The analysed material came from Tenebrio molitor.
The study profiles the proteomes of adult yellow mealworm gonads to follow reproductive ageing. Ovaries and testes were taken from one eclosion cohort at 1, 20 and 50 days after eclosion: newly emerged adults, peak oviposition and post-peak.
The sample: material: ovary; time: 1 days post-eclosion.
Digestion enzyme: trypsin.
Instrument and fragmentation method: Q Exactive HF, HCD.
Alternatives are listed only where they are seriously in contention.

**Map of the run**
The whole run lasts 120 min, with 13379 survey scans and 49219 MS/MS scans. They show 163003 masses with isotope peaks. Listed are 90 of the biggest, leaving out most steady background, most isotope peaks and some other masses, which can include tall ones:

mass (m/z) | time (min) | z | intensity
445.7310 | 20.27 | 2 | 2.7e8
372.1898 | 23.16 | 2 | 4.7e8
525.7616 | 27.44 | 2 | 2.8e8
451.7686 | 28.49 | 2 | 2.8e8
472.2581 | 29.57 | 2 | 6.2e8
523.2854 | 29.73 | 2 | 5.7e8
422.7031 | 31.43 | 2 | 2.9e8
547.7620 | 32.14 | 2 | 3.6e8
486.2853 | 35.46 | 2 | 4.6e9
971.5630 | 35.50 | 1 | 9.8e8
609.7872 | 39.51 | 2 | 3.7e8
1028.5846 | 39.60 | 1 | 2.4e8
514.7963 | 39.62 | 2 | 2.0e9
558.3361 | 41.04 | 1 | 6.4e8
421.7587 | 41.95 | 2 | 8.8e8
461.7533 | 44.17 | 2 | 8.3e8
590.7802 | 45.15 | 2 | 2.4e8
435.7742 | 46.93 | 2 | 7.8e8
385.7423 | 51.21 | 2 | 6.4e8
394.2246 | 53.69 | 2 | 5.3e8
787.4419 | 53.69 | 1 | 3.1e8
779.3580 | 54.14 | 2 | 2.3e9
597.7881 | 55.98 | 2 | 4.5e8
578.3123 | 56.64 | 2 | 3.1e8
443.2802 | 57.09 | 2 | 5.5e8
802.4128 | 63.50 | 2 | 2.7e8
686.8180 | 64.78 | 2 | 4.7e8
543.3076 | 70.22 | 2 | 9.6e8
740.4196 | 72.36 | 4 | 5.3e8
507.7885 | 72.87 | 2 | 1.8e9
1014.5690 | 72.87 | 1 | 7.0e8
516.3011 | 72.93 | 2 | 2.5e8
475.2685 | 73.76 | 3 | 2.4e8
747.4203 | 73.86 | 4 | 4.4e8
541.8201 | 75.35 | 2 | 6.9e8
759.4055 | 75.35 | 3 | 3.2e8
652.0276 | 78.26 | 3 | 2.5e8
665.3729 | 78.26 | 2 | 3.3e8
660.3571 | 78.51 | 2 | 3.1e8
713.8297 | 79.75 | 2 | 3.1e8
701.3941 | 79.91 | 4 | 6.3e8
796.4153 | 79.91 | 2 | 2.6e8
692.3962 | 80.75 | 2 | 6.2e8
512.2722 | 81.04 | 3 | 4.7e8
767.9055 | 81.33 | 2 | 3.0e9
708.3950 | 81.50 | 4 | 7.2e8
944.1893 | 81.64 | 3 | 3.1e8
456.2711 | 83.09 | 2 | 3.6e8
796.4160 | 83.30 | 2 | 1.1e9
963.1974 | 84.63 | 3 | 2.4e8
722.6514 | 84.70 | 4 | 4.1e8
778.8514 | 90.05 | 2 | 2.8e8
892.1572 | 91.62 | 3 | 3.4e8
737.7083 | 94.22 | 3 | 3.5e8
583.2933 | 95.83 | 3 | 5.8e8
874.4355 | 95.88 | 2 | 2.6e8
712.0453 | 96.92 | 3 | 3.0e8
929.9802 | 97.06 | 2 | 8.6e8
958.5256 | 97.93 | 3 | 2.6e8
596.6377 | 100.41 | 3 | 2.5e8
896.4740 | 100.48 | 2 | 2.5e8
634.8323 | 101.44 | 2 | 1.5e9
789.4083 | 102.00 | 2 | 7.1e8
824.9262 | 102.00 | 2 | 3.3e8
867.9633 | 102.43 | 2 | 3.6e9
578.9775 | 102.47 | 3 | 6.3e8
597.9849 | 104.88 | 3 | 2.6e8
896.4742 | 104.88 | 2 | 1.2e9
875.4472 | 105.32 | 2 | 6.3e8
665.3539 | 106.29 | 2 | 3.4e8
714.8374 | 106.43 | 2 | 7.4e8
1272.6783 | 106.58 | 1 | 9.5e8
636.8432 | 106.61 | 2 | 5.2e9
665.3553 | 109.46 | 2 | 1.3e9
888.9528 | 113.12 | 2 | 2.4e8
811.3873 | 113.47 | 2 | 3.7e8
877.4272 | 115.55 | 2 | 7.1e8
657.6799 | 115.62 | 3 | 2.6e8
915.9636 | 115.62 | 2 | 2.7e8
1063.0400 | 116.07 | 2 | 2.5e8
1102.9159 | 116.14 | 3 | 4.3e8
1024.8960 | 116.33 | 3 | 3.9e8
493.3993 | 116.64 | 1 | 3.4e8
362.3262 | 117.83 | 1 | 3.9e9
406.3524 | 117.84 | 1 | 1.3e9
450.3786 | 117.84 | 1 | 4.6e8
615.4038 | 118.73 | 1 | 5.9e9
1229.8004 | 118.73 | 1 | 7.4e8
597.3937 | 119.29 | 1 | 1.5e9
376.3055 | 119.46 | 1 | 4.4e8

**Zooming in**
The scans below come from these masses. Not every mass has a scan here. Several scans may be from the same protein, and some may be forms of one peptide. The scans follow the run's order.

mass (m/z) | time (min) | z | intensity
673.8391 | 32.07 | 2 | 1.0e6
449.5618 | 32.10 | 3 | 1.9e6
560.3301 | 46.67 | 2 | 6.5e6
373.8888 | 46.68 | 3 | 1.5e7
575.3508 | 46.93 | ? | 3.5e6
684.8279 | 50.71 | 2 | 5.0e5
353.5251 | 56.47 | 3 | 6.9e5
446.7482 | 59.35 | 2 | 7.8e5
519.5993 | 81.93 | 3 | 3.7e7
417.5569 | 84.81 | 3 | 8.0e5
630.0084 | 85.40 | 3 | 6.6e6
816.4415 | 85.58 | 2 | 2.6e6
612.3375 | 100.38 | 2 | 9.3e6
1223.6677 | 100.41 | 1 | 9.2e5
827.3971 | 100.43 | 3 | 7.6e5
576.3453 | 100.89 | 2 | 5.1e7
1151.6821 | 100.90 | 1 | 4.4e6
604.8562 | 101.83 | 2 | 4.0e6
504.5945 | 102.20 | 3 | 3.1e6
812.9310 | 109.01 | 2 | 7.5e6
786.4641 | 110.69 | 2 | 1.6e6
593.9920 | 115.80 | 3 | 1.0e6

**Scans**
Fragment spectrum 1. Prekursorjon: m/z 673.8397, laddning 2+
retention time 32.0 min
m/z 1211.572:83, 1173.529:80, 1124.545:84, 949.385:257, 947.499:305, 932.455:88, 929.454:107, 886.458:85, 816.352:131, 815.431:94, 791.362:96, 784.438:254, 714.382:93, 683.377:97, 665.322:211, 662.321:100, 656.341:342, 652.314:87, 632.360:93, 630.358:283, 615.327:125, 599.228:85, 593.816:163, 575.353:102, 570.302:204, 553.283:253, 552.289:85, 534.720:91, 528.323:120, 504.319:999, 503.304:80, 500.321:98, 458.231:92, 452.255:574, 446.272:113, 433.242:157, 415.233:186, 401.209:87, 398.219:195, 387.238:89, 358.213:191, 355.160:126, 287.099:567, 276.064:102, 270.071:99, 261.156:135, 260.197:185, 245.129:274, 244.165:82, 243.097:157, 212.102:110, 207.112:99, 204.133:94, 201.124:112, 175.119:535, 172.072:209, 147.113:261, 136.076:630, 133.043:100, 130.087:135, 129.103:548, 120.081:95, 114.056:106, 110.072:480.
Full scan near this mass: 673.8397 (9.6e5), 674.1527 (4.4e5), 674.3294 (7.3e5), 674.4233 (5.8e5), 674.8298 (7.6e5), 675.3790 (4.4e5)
Best match: GNDLYTLHTANK
Confidence: 0.99
Protein: Serpin domain-containing protein (GEV33_003926, A0A8J6HQF2)
Peak annotations: 110.072: imm H | 129.103: y1-18 | 130.087: y1-17 | 136.076: imm Y | 147.113: y1 | 172.072: b2 | 261.156: y2 | 270.071: b3-17 | 287.099: b3 | 415.233: y4-18 | 433.242: y4 | 552.289: y5-18 | 570.302: y5 | 665.322: precursor-17(2+) | 784.438: y7 | 947.499: y8

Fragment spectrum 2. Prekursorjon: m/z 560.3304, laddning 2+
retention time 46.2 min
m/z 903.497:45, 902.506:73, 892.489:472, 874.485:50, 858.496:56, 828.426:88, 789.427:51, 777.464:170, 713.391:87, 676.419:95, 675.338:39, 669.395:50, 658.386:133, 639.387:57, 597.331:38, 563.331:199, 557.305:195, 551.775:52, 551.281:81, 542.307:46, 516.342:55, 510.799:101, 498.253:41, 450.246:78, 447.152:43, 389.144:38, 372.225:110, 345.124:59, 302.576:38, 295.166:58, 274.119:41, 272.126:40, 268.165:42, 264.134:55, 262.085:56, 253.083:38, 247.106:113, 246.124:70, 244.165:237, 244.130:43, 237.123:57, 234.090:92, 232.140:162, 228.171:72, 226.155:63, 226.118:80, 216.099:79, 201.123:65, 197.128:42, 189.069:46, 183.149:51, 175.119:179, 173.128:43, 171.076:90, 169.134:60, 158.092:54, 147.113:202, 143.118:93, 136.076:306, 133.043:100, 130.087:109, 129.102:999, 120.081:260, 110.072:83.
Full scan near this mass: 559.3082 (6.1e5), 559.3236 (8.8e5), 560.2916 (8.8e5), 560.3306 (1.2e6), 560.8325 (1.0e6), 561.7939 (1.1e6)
Best match: VKDTIIFAGR
Confidence: 0.99
Protein: Serpin domain-containing protein (GEV33_003926, A0A8J6HQF2)
Peak annotations: 120.081: imm F | 158.092: y1-17 | 175.119: y1 | 228.171: b2 | 232.140: y2 | 450.246: y4 | 510.799: y9(2+) | 563.331: y5 | 676.419: y6 | 777.464: y7 | 874.485: y8-18 | 892.489: y8

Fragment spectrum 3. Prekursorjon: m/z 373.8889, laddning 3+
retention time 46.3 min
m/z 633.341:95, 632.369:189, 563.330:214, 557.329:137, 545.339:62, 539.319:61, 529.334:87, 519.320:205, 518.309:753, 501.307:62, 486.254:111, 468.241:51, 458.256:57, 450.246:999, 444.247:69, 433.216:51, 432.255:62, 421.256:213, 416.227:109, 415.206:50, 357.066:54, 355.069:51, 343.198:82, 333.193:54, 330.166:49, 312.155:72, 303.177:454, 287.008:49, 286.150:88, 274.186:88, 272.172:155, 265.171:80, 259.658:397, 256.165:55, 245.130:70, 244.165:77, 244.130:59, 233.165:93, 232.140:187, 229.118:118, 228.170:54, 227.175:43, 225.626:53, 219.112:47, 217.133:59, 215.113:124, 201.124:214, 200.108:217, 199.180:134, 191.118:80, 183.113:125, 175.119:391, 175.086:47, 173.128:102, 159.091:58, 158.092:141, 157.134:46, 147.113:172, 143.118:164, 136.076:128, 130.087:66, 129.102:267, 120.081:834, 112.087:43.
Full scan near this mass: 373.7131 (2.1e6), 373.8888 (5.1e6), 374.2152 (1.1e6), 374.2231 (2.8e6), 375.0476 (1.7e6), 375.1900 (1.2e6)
Same neutral mass as scan 2, in a different charge state and at about the same time. The peaks in common include that scan's b2, y1, y2, y4 and y5.
Best match: VKDTIIFAGR
Confidence: 0.98
Protein: Serpin domain-containing protein (GEV33_003926, A0A8J6HQF2)
Peak annotations: 112.087: imm R-17 | 120.081: imm F | 158.092: y1-17 | 175.119: y1 | 191.118: int(FA-28) | 199.180: int(II-28) | 215.113: y2-17 | 219.112: int(FA) | 225.626: y4(2+) | 227.175: int(II) | 228.170: b2 | 232.140: y2 | 244.130: int(KD) | 286.150: y3-17 | 303.177: y3 | 312.155: int(DTI-18) | 330.166: int(DTI) | 343.198: b3 | 433.216: y4-17 | 444.247: b4 | 450.246: y4 | 529.334: a5 | 539.319: b5-18 | 557.329: b5 | 563.330: y5

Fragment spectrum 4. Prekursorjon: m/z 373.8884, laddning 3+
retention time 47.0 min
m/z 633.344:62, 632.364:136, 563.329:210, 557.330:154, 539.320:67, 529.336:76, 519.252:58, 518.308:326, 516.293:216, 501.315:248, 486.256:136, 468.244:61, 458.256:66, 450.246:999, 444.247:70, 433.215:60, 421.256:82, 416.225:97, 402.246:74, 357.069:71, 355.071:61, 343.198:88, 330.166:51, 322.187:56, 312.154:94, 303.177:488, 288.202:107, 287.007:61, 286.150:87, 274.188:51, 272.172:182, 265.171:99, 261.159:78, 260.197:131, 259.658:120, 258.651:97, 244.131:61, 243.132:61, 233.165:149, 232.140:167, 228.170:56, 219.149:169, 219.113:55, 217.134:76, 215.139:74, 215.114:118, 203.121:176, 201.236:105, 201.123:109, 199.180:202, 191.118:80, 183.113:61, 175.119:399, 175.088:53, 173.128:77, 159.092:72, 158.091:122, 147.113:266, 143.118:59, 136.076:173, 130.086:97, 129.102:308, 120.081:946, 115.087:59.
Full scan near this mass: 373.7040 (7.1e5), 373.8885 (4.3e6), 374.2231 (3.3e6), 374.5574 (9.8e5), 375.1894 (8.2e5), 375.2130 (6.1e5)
The same precursor as scan 3. The peaks in common include scan 3's b3, b4, b5, y1, y2, y3, y4 and y5.
Best match: VKDTIIFAGR
Confidence: 0.98
Protein: Serpin domain-containing protein (GEV33_003926, A0A8J6HQF2)
Peak annotations: 120.081: imm F | 158.091: y1-17 | 175.119: y1 | 191.118: int(FA-28) | 215.114: y2-17 | 215.139: int(TI) | 219.113: int(FA) | 228.170: b2 | 232.140: y2 | 233.165: int(IF-28) | 244.131: int(KD) | 261.159: int(IF) | 286.150: y3-17 | 303.177: y3 | 312.154: int(DTI-18) | 330.166: int(DTI) | 343.198: b3 | 433.215: y4-17 | 444.247: b4 | 450.246: y4 | 529.336: a5 | 539.320: b5-18 | 557.330: b5 | 563.329: y5

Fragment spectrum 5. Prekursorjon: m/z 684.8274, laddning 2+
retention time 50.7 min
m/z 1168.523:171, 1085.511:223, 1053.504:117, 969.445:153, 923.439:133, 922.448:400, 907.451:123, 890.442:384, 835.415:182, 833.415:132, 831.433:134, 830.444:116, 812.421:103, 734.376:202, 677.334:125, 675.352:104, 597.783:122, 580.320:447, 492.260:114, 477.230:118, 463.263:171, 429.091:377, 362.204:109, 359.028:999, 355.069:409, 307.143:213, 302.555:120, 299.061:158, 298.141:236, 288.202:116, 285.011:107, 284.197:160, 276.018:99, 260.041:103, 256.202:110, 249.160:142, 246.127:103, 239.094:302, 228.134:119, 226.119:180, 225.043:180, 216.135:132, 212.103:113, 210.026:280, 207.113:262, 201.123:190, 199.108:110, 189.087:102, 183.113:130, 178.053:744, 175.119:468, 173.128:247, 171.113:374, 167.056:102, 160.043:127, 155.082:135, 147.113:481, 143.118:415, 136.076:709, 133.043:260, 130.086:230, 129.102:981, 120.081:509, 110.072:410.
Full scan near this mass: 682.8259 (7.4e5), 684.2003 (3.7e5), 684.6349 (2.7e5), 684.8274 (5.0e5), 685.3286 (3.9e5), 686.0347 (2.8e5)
Best match: VTDYGGVQEIC[+57.0215]K
Confidence: 0.99
Protein: Calcium-transporting ATPase (GEV33_000469, A0A8J6LHH4)
Peak annotations: 129.102: y1-18 | 130.086: y1-17 | 133.043: imm C(cam) | 136.076: imm Y | 147.113: y1 | 173.128: a2 | 183.113: b2-18 | 201.123: b2 | 298.141: b3-18 | 307.143: y2 | 677.334: y5 | 833.415: y7 | 890.442: y8 | 1053.504: y9 | 1168.523: y10
Probable co-eluting peptide: VAIYSTGSIDSQK [z=2] - 171.113: b2 | 284.197: b3 | 362.204: y3 | 477.230: y4 | 835.415: y8 | 922.448: y9 | 1085.511: y10

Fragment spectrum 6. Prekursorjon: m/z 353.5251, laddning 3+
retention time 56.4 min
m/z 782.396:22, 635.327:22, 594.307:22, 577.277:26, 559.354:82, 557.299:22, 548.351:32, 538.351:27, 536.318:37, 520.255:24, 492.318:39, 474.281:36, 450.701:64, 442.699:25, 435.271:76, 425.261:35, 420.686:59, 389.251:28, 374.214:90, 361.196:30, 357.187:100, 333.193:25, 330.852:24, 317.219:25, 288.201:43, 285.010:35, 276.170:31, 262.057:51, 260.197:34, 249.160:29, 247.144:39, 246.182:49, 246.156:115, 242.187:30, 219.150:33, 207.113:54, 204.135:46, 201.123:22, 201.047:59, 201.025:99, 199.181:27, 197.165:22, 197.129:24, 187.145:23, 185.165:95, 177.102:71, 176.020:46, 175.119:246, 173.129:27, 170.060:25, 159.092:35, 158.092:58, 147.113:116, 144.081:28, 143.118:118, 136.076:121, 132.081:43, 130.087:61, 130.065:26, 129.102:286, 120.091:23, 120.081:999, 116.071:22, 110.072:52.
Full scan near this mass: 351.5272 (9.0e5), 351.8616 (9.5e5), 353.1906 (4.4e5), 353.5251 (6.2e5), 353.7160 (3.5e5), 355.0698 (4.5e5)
Best match: FKFNFQAR as its M+1 isotope
Confidence: 0.98
Protein: Serpin domain-containing protein (GEV33_006808, A0A8J6HJU4)
Peak annotations: 120.081: imm F | 158.092: y1-17 | 175.119: y1 | 246.156: y2 | 276.170: b2 | 357.187: y3-17 | 374.214: y3 | 520.255: b4-17 | 635.327: y5 | 782.396: y6

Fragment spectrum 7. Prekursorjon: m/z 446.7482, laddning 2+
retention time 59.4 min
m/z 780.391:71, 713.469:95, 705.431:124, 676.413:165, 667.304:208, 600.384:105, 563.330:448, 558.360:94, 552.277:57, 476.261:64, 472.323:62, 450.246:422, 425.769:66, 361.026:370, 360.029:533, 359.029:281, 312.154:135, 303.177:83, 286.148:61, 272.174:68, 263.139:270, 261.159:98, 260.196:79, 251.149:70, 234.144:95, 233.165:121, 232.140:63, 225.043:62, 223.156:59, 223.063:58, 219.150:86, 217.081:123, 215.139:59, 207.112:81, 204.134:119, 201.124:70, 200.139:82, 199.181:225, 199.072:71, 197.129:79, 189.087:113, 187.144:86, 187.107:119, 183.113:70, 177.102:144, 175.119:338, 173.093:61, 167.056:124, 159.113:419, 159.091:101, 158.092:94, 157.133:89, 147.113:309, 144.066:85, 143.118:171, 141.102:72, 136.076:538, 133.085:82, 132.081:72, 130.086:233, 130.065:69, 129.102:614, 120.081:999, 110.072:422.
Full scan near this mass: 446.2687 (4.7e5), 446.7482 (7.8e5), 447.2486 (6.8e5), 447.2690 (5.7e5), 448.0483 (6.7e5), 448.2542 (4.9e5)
Compared with scan 4, this peptide measures about 227.16 Da lighter. Recurring here: that scan's y1, y2, y3, y4 and y5. Moved by the same mass: that scan's b4 to 217.081 (b2 here).
Best match: DTIIFAGR
Confidence: 0.98
Protein: Serpin domain-containing protein (GEV33_003926, A0A8J6HQF2)
Peak annotations: 120.081: imm F | 158.092: y1-17 | 175.119: y1 | 189.087: a2 | 199.072: b2-18 | 217.081: b2 | 232.140: y2 | 286.148: y3-17 | 303.177: y3 | 312.154: b3-18 | 450.246: y4 | 563.330: y5 | 676.413: y6

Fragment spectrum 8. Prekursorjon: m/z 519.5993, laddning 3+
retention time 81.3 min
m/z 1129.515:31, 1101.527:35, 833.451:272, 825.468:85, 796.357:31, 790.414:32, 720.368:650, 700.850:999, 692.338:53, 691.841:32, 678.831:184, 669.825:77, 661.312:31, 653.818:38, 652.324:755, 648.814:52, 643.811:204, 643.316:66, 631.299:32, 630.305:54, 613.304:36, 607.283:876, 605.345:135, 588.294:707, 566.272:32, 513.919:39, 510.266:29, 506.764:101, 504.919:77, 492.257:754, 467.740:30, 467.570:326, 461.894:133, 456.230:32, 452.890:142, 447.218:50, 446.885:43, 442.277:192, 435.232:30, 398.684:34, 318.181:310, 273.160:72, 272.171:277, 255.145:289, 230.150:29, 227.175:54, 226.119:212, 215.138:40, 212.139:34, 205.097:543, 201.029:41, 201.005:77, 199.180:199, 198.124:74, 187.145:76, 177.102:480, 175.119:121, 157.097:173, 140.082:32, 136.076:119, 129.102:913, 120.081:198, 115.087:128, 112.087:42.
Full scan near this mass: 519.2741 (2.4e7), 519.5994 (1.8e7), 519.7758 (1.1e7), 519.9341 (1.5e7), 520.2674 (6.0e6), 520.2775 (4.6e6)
Best match: unassigned

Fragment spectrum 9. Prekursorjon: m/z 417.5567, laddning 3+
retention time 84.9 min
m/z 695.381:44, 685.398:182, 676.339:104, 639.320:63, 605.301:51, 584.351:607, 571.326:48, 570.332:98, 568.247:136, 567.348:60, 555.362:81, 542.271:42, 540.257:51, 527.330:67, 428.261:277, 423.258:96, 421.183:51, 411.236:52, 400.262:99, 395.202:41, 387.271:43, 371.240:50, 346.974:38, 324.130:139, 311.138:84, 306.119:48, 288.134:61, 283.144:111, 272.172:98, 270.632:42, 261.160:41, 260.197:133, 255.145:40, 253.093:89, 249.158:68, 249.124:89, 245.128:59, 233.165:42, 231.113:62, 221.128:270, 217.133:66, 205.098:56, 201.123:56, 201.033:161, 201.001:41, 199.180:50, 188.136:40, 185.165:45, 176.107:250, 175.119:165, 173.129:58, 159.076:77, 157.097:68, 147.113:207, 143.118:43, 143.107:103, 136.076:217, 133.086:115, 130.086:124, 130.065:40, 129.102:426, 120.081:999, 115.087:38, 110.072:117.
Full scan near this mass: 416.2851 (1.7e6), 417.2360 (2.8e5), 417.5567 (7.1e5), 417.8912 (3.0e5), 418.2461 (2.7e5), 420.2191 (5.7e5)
Best match: ADHPFIFYIK
Confidence: 0.80
Other possibilities: ADHPFIFYLK, 0.15
Mass alone cannot separate the I and L versions.
Protein: Serpin domain-containing protein (GEV33_003926, A0A8J6HQF2)
Peak annotations, taking the likeliest candidate: 110.072: imm H | 120.081: imm F | 129.102: y1-18 | 130.086: y1-17 | 136.076: imm Y | 147.113: y1 | 159.076: a2 | 260.197: y2 | 306.119: b3-18 | 324.130: b3 | 421.183: b4 | 423.258: y3 | 540.257: a5 | 568.247: b5 | 570.332: y4

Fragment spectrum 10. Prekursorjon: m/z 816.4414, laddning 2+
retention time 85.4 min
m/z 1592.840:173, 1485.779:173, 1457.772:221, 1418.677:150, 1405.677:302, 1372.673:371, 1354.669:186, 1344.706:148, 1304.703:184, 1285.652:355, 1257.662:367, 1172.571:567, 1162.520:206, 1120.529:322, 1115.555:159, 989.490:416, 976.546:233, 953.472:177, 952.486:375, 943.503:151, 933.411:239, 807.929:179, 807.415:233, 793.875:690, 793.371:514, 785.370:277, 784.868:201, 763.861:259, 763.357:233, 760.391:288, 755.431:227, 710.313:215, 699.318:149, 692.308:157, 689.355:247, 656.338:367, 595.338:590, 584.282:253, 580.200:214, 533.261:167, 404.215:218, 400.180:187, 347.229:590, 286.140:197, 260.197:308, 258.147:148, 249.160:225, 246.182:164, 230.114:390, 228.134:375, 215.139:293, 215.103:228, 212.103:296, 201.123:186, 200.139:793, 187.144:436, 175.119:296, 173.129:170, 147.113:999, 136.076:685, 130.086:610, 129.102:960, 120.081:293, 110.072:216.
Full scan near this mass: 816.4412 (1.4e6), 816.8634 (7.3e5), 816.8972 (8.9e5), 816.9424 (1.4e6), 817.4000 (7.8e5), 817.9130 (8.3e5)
Best match: [+42.0106]-ATIDGRPAQYGISLK
Confidence: 0.99
Protein: Calcium-transporting ATPase (GEV33_000469, A0A8J6LHH4)
Peak annotations: 129.102: y1-18 | 130.086: y1-17 | 136.076: imm Y | 147.113: y1 | 215.103: b2 | 258.147: int(GIS) | 260.197: y2 | 286.140: int(IDG) | 347.229: y3 | 595.338: y11(2+) | 656.338: b6 | 807.929: precursor-17(2+) | 952.486: b9 | 976.546: y9 | 1115.555: b10 | 1172.571: b11 | 1257.662: a12 | 1285.652: b12 | 1304.703: y12 | 1354.669: b13-18 | 1457.772: a14 | 1485.779: b14

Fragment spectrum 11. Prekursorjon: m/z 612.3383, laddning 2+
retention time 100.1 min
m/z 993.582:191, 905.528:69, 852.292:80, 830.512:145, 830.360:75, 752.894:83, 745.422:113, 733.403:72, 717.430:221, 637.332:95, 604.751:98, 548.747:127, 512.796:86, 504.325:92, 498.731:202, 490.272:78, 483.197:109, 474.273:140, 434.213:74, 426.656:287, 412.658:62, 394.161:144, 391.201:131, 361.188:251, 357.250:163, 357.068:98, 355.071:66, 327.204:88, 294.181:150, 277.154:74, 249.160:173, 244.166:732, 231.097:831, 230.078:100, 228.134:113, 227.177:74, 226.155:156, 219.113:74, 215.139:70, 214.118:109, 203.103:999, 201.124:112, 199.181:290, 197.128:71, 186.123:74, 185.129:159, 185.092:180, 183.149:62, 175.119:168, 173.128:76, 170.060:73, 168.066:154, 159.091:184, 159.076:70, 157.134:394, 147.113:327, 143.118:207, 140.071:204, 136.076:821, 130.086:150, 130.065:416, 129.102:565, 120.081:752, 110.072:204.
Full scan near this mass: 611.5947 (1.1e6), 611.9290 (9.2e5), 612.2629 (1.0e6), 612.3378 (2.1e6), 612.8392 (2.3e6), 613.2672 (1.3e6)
Best match: TEYLNVFLPK
Confidence: 0.99
Protein: Serpin domain-containing protein (GEV33_003926, A0A8J6HQF2)
Peak annotations: 120.081: imm F | 129.102: y1-18 | 130.086: y1-17 | 136.076: imm Y | 147.113: y1 | 186.123: int(NV-28) | 203.103: a2 | 214.118: int(NV) | 226.155: y2-18 | 228.134: int(LN) | 231.097: b2 | 244.166: y2 | 249.160: int(YL-28) | 277.154: int(YL) | 327.204: int(LNV) | 357.250: y3 | 361.188: int(NVF) | 391.201: int(YLN) | 394.161: b3 | 474.273: int(LNVF) | 717.430: y6 | 830.512: y7 | 993.582: y8

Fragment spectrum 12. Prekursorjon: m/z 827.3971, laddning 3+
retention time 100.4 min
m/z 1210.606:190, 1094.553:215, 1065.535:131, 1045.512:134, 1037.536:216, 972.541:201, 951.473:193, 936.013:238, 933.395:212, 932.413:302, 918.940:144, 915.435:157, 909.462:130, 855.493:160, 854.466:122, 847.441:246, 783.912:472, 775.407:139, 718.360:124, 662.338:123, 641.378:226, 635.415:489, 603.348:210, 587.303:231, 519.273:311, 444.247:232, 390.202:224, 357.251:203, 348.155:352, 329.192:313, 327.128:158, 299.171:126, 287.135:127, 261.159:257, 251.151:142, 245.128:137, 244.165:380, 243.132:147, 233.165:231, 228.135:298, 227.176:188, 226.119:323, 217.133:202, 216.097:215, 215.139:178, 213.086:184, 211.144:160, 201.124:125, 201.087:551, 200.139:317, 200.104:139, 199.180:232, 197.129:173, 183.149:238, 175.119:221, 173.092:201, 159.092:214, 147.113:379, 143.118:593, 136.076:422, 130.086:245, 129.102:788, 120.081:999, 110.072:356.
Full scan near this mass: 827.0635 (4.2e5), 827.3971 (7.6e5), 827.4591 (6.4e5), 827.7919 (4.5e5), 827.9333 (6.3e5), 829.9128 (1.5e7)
Best match: AAAQ[+0.9840]VYYADTDTIDFTQSVQAAK as its M+2 isotope
Confidence: 0.40
Other possibilities: AAAQVYYADTDTIDFTQSVQAAK as its M+3 isotope, 0.05; other, 0.55
Deamidation and a 13C precursor both add about 1 Da.
Protein: Serpin domain-containing protein (GEV33_003926, A0A8J6HQF2), if the peptide is right
Peak annotations, taking the likeliest candidate: 120.081: imm F | 129.102: y1-18 | 130.086: y1-17 | 136.076: imm Y | 147.113: y1 | 200.139: y2-18 | 201.124: y2-17 | 603.348: y6 | 1094.553: y10

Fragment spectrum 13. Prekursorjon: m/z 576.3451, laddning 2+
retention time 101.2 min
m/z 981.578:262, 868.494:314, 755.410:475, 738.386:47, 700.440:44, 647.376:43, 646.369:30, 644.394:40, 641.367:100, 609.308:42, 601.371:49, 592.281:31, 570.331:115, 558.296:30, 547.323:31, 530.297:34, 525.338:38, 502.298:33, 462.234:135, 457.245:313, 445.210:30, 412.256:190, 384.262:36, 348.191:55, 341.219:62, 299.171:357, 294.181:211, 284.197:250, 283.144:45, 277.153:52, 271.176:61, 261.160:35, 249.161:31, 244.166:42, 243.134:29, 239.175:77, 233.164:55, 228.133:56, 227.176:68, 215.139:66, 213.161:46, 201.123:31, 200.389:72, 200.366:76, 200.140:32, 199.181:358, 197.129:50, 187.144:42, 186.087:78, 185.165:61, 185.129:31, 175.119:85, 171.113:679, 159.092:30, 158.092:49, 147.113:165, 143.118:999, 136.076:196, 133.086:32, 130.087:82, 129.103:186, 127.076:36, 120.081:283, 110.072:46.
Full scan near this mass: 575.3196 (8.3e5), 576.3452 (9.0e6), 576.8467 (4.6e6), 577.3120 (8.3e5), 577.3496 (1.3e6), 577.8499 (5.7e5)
Best match: AVLINALYFK
Confidence: 0.99
Protein: Serpin domain-containing protein (GEV33_003926, A0A8J6HQF2)
Peak annotations: 120.081: imm F | 129.103: y1-18 | 130.087: y1-17 | 136.076: imm Y | 143.118: a2 | 147.113: y1 | 158.092: int(NA-28) | 171.113: b2 | 185.129: int(AL) | 185.165: int(VL-28) | 186.087: int(NA) | 199.181: int(LI-28) | 200.140: int(IN-28) | 213.161: int(VL) | 227.176: int(LI) | 228.133: int(IN) | 277.153: y2-17 | 284.197: b3 | 294.181: y2 | 299.171: int(INA) | 341.219: int(LIN) | 348.191: int(ALY) | 412.256: int(LINA) | 457.245: y3 | 462.234: int(NALY) | 570.331: y4 | 641.367: y5 | 738.386: y6-17 | 755.410: y6 | 868.494: y7 | 981.578: y8

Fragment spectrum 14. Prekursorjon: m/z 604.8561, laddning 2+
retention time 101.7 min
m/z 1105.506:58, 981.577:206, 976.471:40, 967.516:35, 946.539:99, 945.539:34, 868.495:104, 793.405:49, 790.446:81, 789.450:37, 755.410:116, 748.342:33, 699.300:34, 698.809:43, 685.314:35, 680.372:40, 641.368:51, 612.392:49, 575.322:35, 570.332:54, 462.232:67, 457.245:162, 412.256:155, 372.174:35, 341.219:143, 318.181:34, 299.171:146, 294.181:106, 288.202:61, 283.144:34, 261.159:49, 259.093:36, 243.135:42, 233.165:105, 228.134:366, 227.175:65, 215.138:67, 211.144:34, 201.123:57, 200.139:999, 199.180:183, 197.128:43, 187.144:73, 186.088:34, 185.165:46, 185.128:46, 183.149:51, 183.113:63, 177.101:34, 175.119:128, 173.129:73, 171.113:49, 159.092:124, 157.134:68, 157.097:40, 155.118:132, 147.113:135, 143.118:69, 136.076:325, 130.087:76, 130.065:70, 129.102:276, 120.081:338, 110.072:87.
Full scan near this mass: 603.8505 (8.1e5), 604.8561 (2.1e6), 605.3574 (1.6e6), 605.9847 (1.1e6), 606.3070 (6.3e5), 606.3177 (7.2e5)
Relative to scan 13, this peptide measures about 57.02 Da heavier. Recurring here: that scan's y1, y2, y3, y4, y5, y6, y7 and y8. Moved by the same mass: that scan's b2 to 228.134, b3 to 341.219.
Best match: [+57.0215]-AVLINALYFK
Confidence: 0.70
Other possibilities: other, 0.30
Protein: Serpin domain-containing protein (GEV33_003926, A0A8J6HQF2), if the peptide is right
Peak annotations: 120.081: imm F | 129.102: y1-18 | 130.087: y1-17 | 136.076: imm Y | 147.113: y1 | 157.134: int(AL-28) | 185.128: int(AL) | 186.088: int(NA) | 199.180: int(LI-28) | 200.139: a2 | 227.175: int(LI) | 228.134: b2 | 294.181: y2 | 299.171: int(INA) | 341.219: b3 | 412.256: int(LINA) | 457.245: y3 | 462.232: int(NALY) | 570.332: y4 | 641.368: y5 | 755.410: y6 | 868.495: y7 | 981.577: y8

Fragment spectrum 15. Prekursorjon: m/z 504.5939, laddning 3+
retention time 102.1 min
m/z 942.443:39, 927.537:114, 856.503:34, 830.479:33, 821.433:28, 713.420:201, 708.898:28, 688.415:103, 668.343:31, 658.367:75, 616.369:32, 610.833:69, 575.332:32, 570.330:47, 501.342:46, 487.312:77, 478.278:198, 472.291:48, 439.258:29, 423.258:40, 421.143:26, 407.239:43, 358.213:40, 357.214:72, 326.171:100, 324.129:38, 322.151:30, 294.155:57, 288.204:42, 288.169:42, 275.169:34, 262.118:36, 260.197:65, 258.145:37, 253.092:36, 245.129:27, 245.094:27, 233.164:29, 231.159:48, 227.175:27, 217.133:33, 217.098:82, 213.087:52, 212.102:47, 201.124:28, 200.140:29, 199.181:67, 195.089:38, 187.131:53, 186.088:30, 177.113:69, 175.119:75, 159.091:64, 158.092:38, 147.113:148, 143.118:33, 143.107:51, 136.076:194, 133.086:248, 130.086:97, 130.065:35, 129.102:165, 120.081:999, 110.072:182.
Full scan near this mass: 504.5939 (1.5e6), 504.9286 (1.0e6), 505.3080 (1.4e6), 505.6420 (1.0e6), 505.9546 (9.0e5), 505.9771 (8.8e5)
Best match: FNADHPFIFYIK
Confidence: 0.99
Protein: Serpin domain-containing protein (GEV33_003926, A0A8J6HQF2)
Peak annotations: 110.072: imm H | 120.081: imm F | 129.102: y1-18 | 130.086: y1-17 | 136.076: imm Y | 147.113: y1 | 158.092: int(NA-28) | 186.088: int(NA) | 217.133: int(PF-28) | 245.094: b2-17 | 245.129: int(PF) | 253.092: int(DH) | 260.197: y2 | 262.118: b2 | 324.129: int(ADH) | 358.213: int(PFI) | 423.258: y3 | 570.330: y4 | 668.343: int(PFIFY) | 830.479: y6 | 927.537: y7 | 942.443: b8

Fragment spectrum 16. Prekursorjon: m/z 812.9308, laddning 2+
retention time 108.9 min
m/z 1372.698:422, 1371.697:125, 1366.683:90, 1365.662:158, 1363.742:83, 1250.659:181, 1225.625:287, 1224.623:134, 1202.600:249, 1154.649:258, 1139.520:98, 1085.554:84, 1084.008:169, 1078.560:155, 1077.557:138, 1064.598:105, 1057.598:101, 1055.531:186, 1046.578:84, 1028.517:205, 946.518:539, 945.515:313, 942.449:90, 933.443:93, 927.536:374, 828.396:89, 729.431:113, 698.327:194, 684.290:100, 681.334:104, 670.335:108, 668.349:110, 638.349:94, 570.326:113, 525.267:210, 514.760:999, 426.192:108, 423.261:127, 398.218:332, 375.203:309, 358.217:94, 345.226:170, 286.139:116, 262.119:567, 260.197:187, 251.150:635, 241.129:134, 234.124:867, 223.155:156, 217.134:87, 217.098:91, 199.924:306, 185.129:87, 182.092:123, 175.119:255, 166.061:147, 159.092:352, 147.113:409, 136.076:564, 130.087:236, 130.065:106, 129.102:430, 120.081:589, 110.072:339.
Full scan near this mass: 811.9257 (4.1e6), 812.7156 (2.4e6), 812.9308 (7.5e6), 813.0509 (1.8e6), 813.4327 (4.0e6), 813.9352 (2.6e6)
Best match: NFIADHPFIFYIK
Confidence: 0.98
Protein: Serpin domain-containing protein (GEV33_003926, A0A8J6HQF2)
Peak annotations: 110.072: imm H | 120.081: imm F | 129.102: y1-18 | 130.087: y1-17 | 136.076: imm Y | 147.113: y1 | 234.124: a2 | 260.197: y2 | 262.119: b2 | 375.203: b3 | 423.261: y3 | 570.326: y4 | 668.349: int(PFIFY) | 670.335: a6 | 698.327: b6 | 927.536: y7 | 942.449: b8 | 1055.531: b9 | 1064.598: y8 | 1202.600: b10 | 1250.659: y10 | 1363.742: y11 | 1365.662: b11

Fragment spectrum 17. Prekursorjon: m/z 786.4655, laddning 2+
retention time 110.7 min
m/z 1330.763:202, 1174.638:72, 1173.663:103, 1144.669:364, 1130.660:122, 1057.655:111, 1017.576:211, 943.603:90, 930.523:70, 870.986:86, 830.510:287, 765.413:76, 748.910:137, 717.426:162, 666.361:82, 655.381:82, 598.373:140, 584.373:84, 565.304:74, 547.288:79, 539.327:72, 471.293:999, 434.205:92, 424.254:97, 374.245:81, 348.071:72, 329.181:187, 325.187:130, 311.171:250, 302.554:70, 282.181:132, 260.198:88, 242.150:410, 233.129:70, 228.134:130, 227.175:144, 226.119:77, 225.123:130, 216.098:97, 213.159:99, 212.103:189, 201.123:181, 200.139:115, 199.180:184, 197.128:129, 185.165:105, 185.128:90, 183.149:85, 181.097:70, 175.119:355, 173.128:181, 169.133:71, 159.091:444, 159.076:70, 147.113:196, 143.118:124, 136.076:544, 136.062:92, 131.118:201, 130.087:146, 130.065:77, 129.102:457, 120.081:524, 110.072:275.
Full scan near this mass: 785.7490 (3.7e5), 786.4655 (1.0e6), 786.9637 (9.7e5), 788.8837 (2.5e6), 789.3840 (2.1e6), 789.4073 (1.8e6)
Best match: LQSLLSAQFIPNIK
Confidence: 0.99
Protein: Uncharacterized protein (GEV33_009457, A0A8J6HER7)
Peak annotations: 120.081: imm F | 129.102: y1-18 | 130.087: y1-17 | 147.113: y1 | 225.123: b2-17 | 242.150: b2 | 260.198: y2 | 311.171: b3-18 | 325.187: int(IPN) | 329.181: b3 | 374.245: y3 | 424.254: b4-18 | 434.205: int(SAQF) | 471.293: y4 | 584.373: y5 | 930.523: y8 | 1017.576: y9 | 1130.660: y10 | 1330.763: y12

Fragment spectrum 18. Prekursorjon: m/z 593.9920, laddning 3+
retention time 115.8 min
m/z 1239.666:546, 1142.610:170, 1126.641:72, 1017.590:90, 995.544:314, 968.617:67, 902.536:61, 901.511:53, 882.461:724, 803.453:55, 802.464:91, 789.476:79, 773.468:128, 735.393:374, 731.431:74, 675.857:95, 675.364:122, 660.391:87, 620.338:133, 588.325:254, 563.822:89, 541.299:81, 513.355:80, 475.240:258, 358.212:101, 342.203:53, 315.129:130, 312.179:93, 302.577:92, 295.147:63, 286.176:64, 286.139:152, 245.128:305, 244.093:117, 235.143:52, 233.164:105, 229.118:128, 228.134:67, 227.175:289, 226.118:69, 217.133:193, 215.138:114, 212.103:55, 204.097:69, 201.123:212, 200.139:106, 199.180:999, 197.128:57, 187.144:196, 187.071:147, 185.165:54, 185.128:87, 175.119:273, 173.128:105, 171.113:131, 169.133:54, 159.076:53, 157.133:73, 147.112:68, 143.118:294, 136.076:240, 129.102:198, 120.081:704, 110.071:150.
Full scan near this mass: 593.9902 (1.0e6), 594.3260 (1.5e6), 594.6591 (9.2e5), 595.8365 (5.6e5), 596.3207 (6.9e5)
Best match: IIADQPFIFFIYHR
Confidence: 0.99
Protein: Serpin domain-containing protein (GEV33_006808, A0A8J6HJU4)
Peak annotations: 110.071: imm H | 120.081: imm F | 136.076: imm Y | 157.133: int(IA-28) | 159.076: int(AD-28) | 175.119: y1 | 185.128: int(IA) | 187.071: int(AD) | 199.180: a2 | 217.133: int(PF-28) | 226.118: int(QP) | 227.175: b2 | 244.093: int(DQ) | 245.128: int(PF) | 295.147: y2-17 | 312.179: y2 | 315.129: int(ADQ) | 358.212: int(PFI) | 475.240: y3 | 541.299: b5 | 588.325: y4 | 620.338: y9(2+) | 675.857: y10-17(2+) | 735.393: y5 | 882.461: y6 | 995.544: y7 | 1142.610: y8 | 1239.666: y9

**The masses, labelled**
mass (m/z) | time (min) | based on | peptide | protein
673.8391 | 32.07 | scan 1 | GNDLYTLHTANK | Serpin domain-containing protein (A0A8J6HQF2)
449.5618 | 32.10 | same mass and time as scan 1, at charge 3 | GNDLYTLHTANK | Serpin domain-containing protein (A0A8J6HQF2)
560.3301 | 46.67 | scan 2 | VKDTIIFAGR | Serpin domain-containing protein (A0A8J6HQF2)
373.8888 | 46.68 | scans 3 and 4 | VKDTIIFAGR | Serpin domain-containing protein (A0A8J6HQF2)
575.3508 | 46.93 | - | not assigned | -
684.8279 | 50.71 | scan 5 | VTDYGGVQEIC[+57.0215]K | Calcium-transporting ATPase (A0A8J6LHH4)
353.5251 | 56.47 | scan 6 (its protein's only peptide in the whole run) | FKFNFQAR as its M+1 isotope | Serpin domain-containing protein (A0A8J6HJU4) (rests on one peptide)
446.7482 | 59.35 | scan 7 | DTIIFAGR | Serpin domain-containing protein (A0A8J6HQF2)
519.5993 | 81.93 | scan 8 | not assigned | -
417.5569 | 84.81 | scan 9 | ADHPFIFYIK (I or L uncertain) | Serpin domain-containing protein (A0A8J6HQF2)
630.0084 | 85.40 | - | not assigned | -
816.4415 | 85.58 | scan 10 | [+42.0106]-ATIDGRPAQYGISLK | Calcium-transporting ATPase (A0A8J6LHH4)
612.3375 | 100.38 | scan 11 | TEYLNVFLPK | Serpin domain-containing protein (A0A8J6HQF2)
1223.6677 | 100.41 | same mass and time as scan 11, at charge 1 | TEYLNVFLPK | Serpin domain-containing protein (A0A8J6HQF2)
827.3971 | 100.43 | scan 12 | AAAQ[+0.9840]VYYADTDTIDFTQSVQAAK as its M+2 isotope (only a guess) | Serpin domain-containing protein (A0A8J6HQF2), if the peptide is right
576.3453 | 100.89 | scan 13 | AVLINALYFK | Serpin domain-containing protein (A0A8J6HQF2)
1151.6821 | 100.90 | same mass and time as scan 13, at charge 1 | AVLINALYFK | Serpin domain-containing protein (A0A8J6HQF2)
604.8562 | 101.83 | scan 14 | [+57.0215]-AVLINALYFK (uncertain) | Serpin domain-containing protein (A0A8J6HQF2), if the peptide is right
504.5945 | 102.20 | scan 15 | FNADHPFIFYIK | Serpin domain-containing protein (A0A8J6HQF2)
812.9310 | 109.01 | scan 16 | NFIADHPFIFYIK | Serpin domain-containing protein (A0A8J6HQF2)
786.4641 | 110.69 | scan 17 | LQSLLSAQFIPNIK | Uncharacterized protein (A0A8J6HER7)
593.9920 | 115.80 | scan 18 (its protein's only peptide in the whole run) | IIADQPFIFFIYHR | Serpin domain-containing protein (A0A8J6HJU4) (rests on one peptide)

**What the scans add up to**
- Scans 1, 2, 3, 4, 7, 9, 11, 13, 15 and 16: 8 peptides of Serpin domain-containing protein (GEV33_003926, A0A8J6HQF2). These scans cover residues 347-368, 492-503, 570-579, 670-679 and 759-771 of its 1363 residues. Scans 12 and 14 may belong here too.
- Scans 5 and 10: 2 peptides of Calcium-transporting ATPase (GEV33_000469, A0A8J6LHH4). These scans cover residues 2-16 and 33-44 of its 1337 residues.
- Scans 6 and 18: 2 peptides of Serpin domain-containing protein (GEV33_006808, A0A8J6HJU4). These scans cover residues 299-306 and 785-798 of its 851 residues.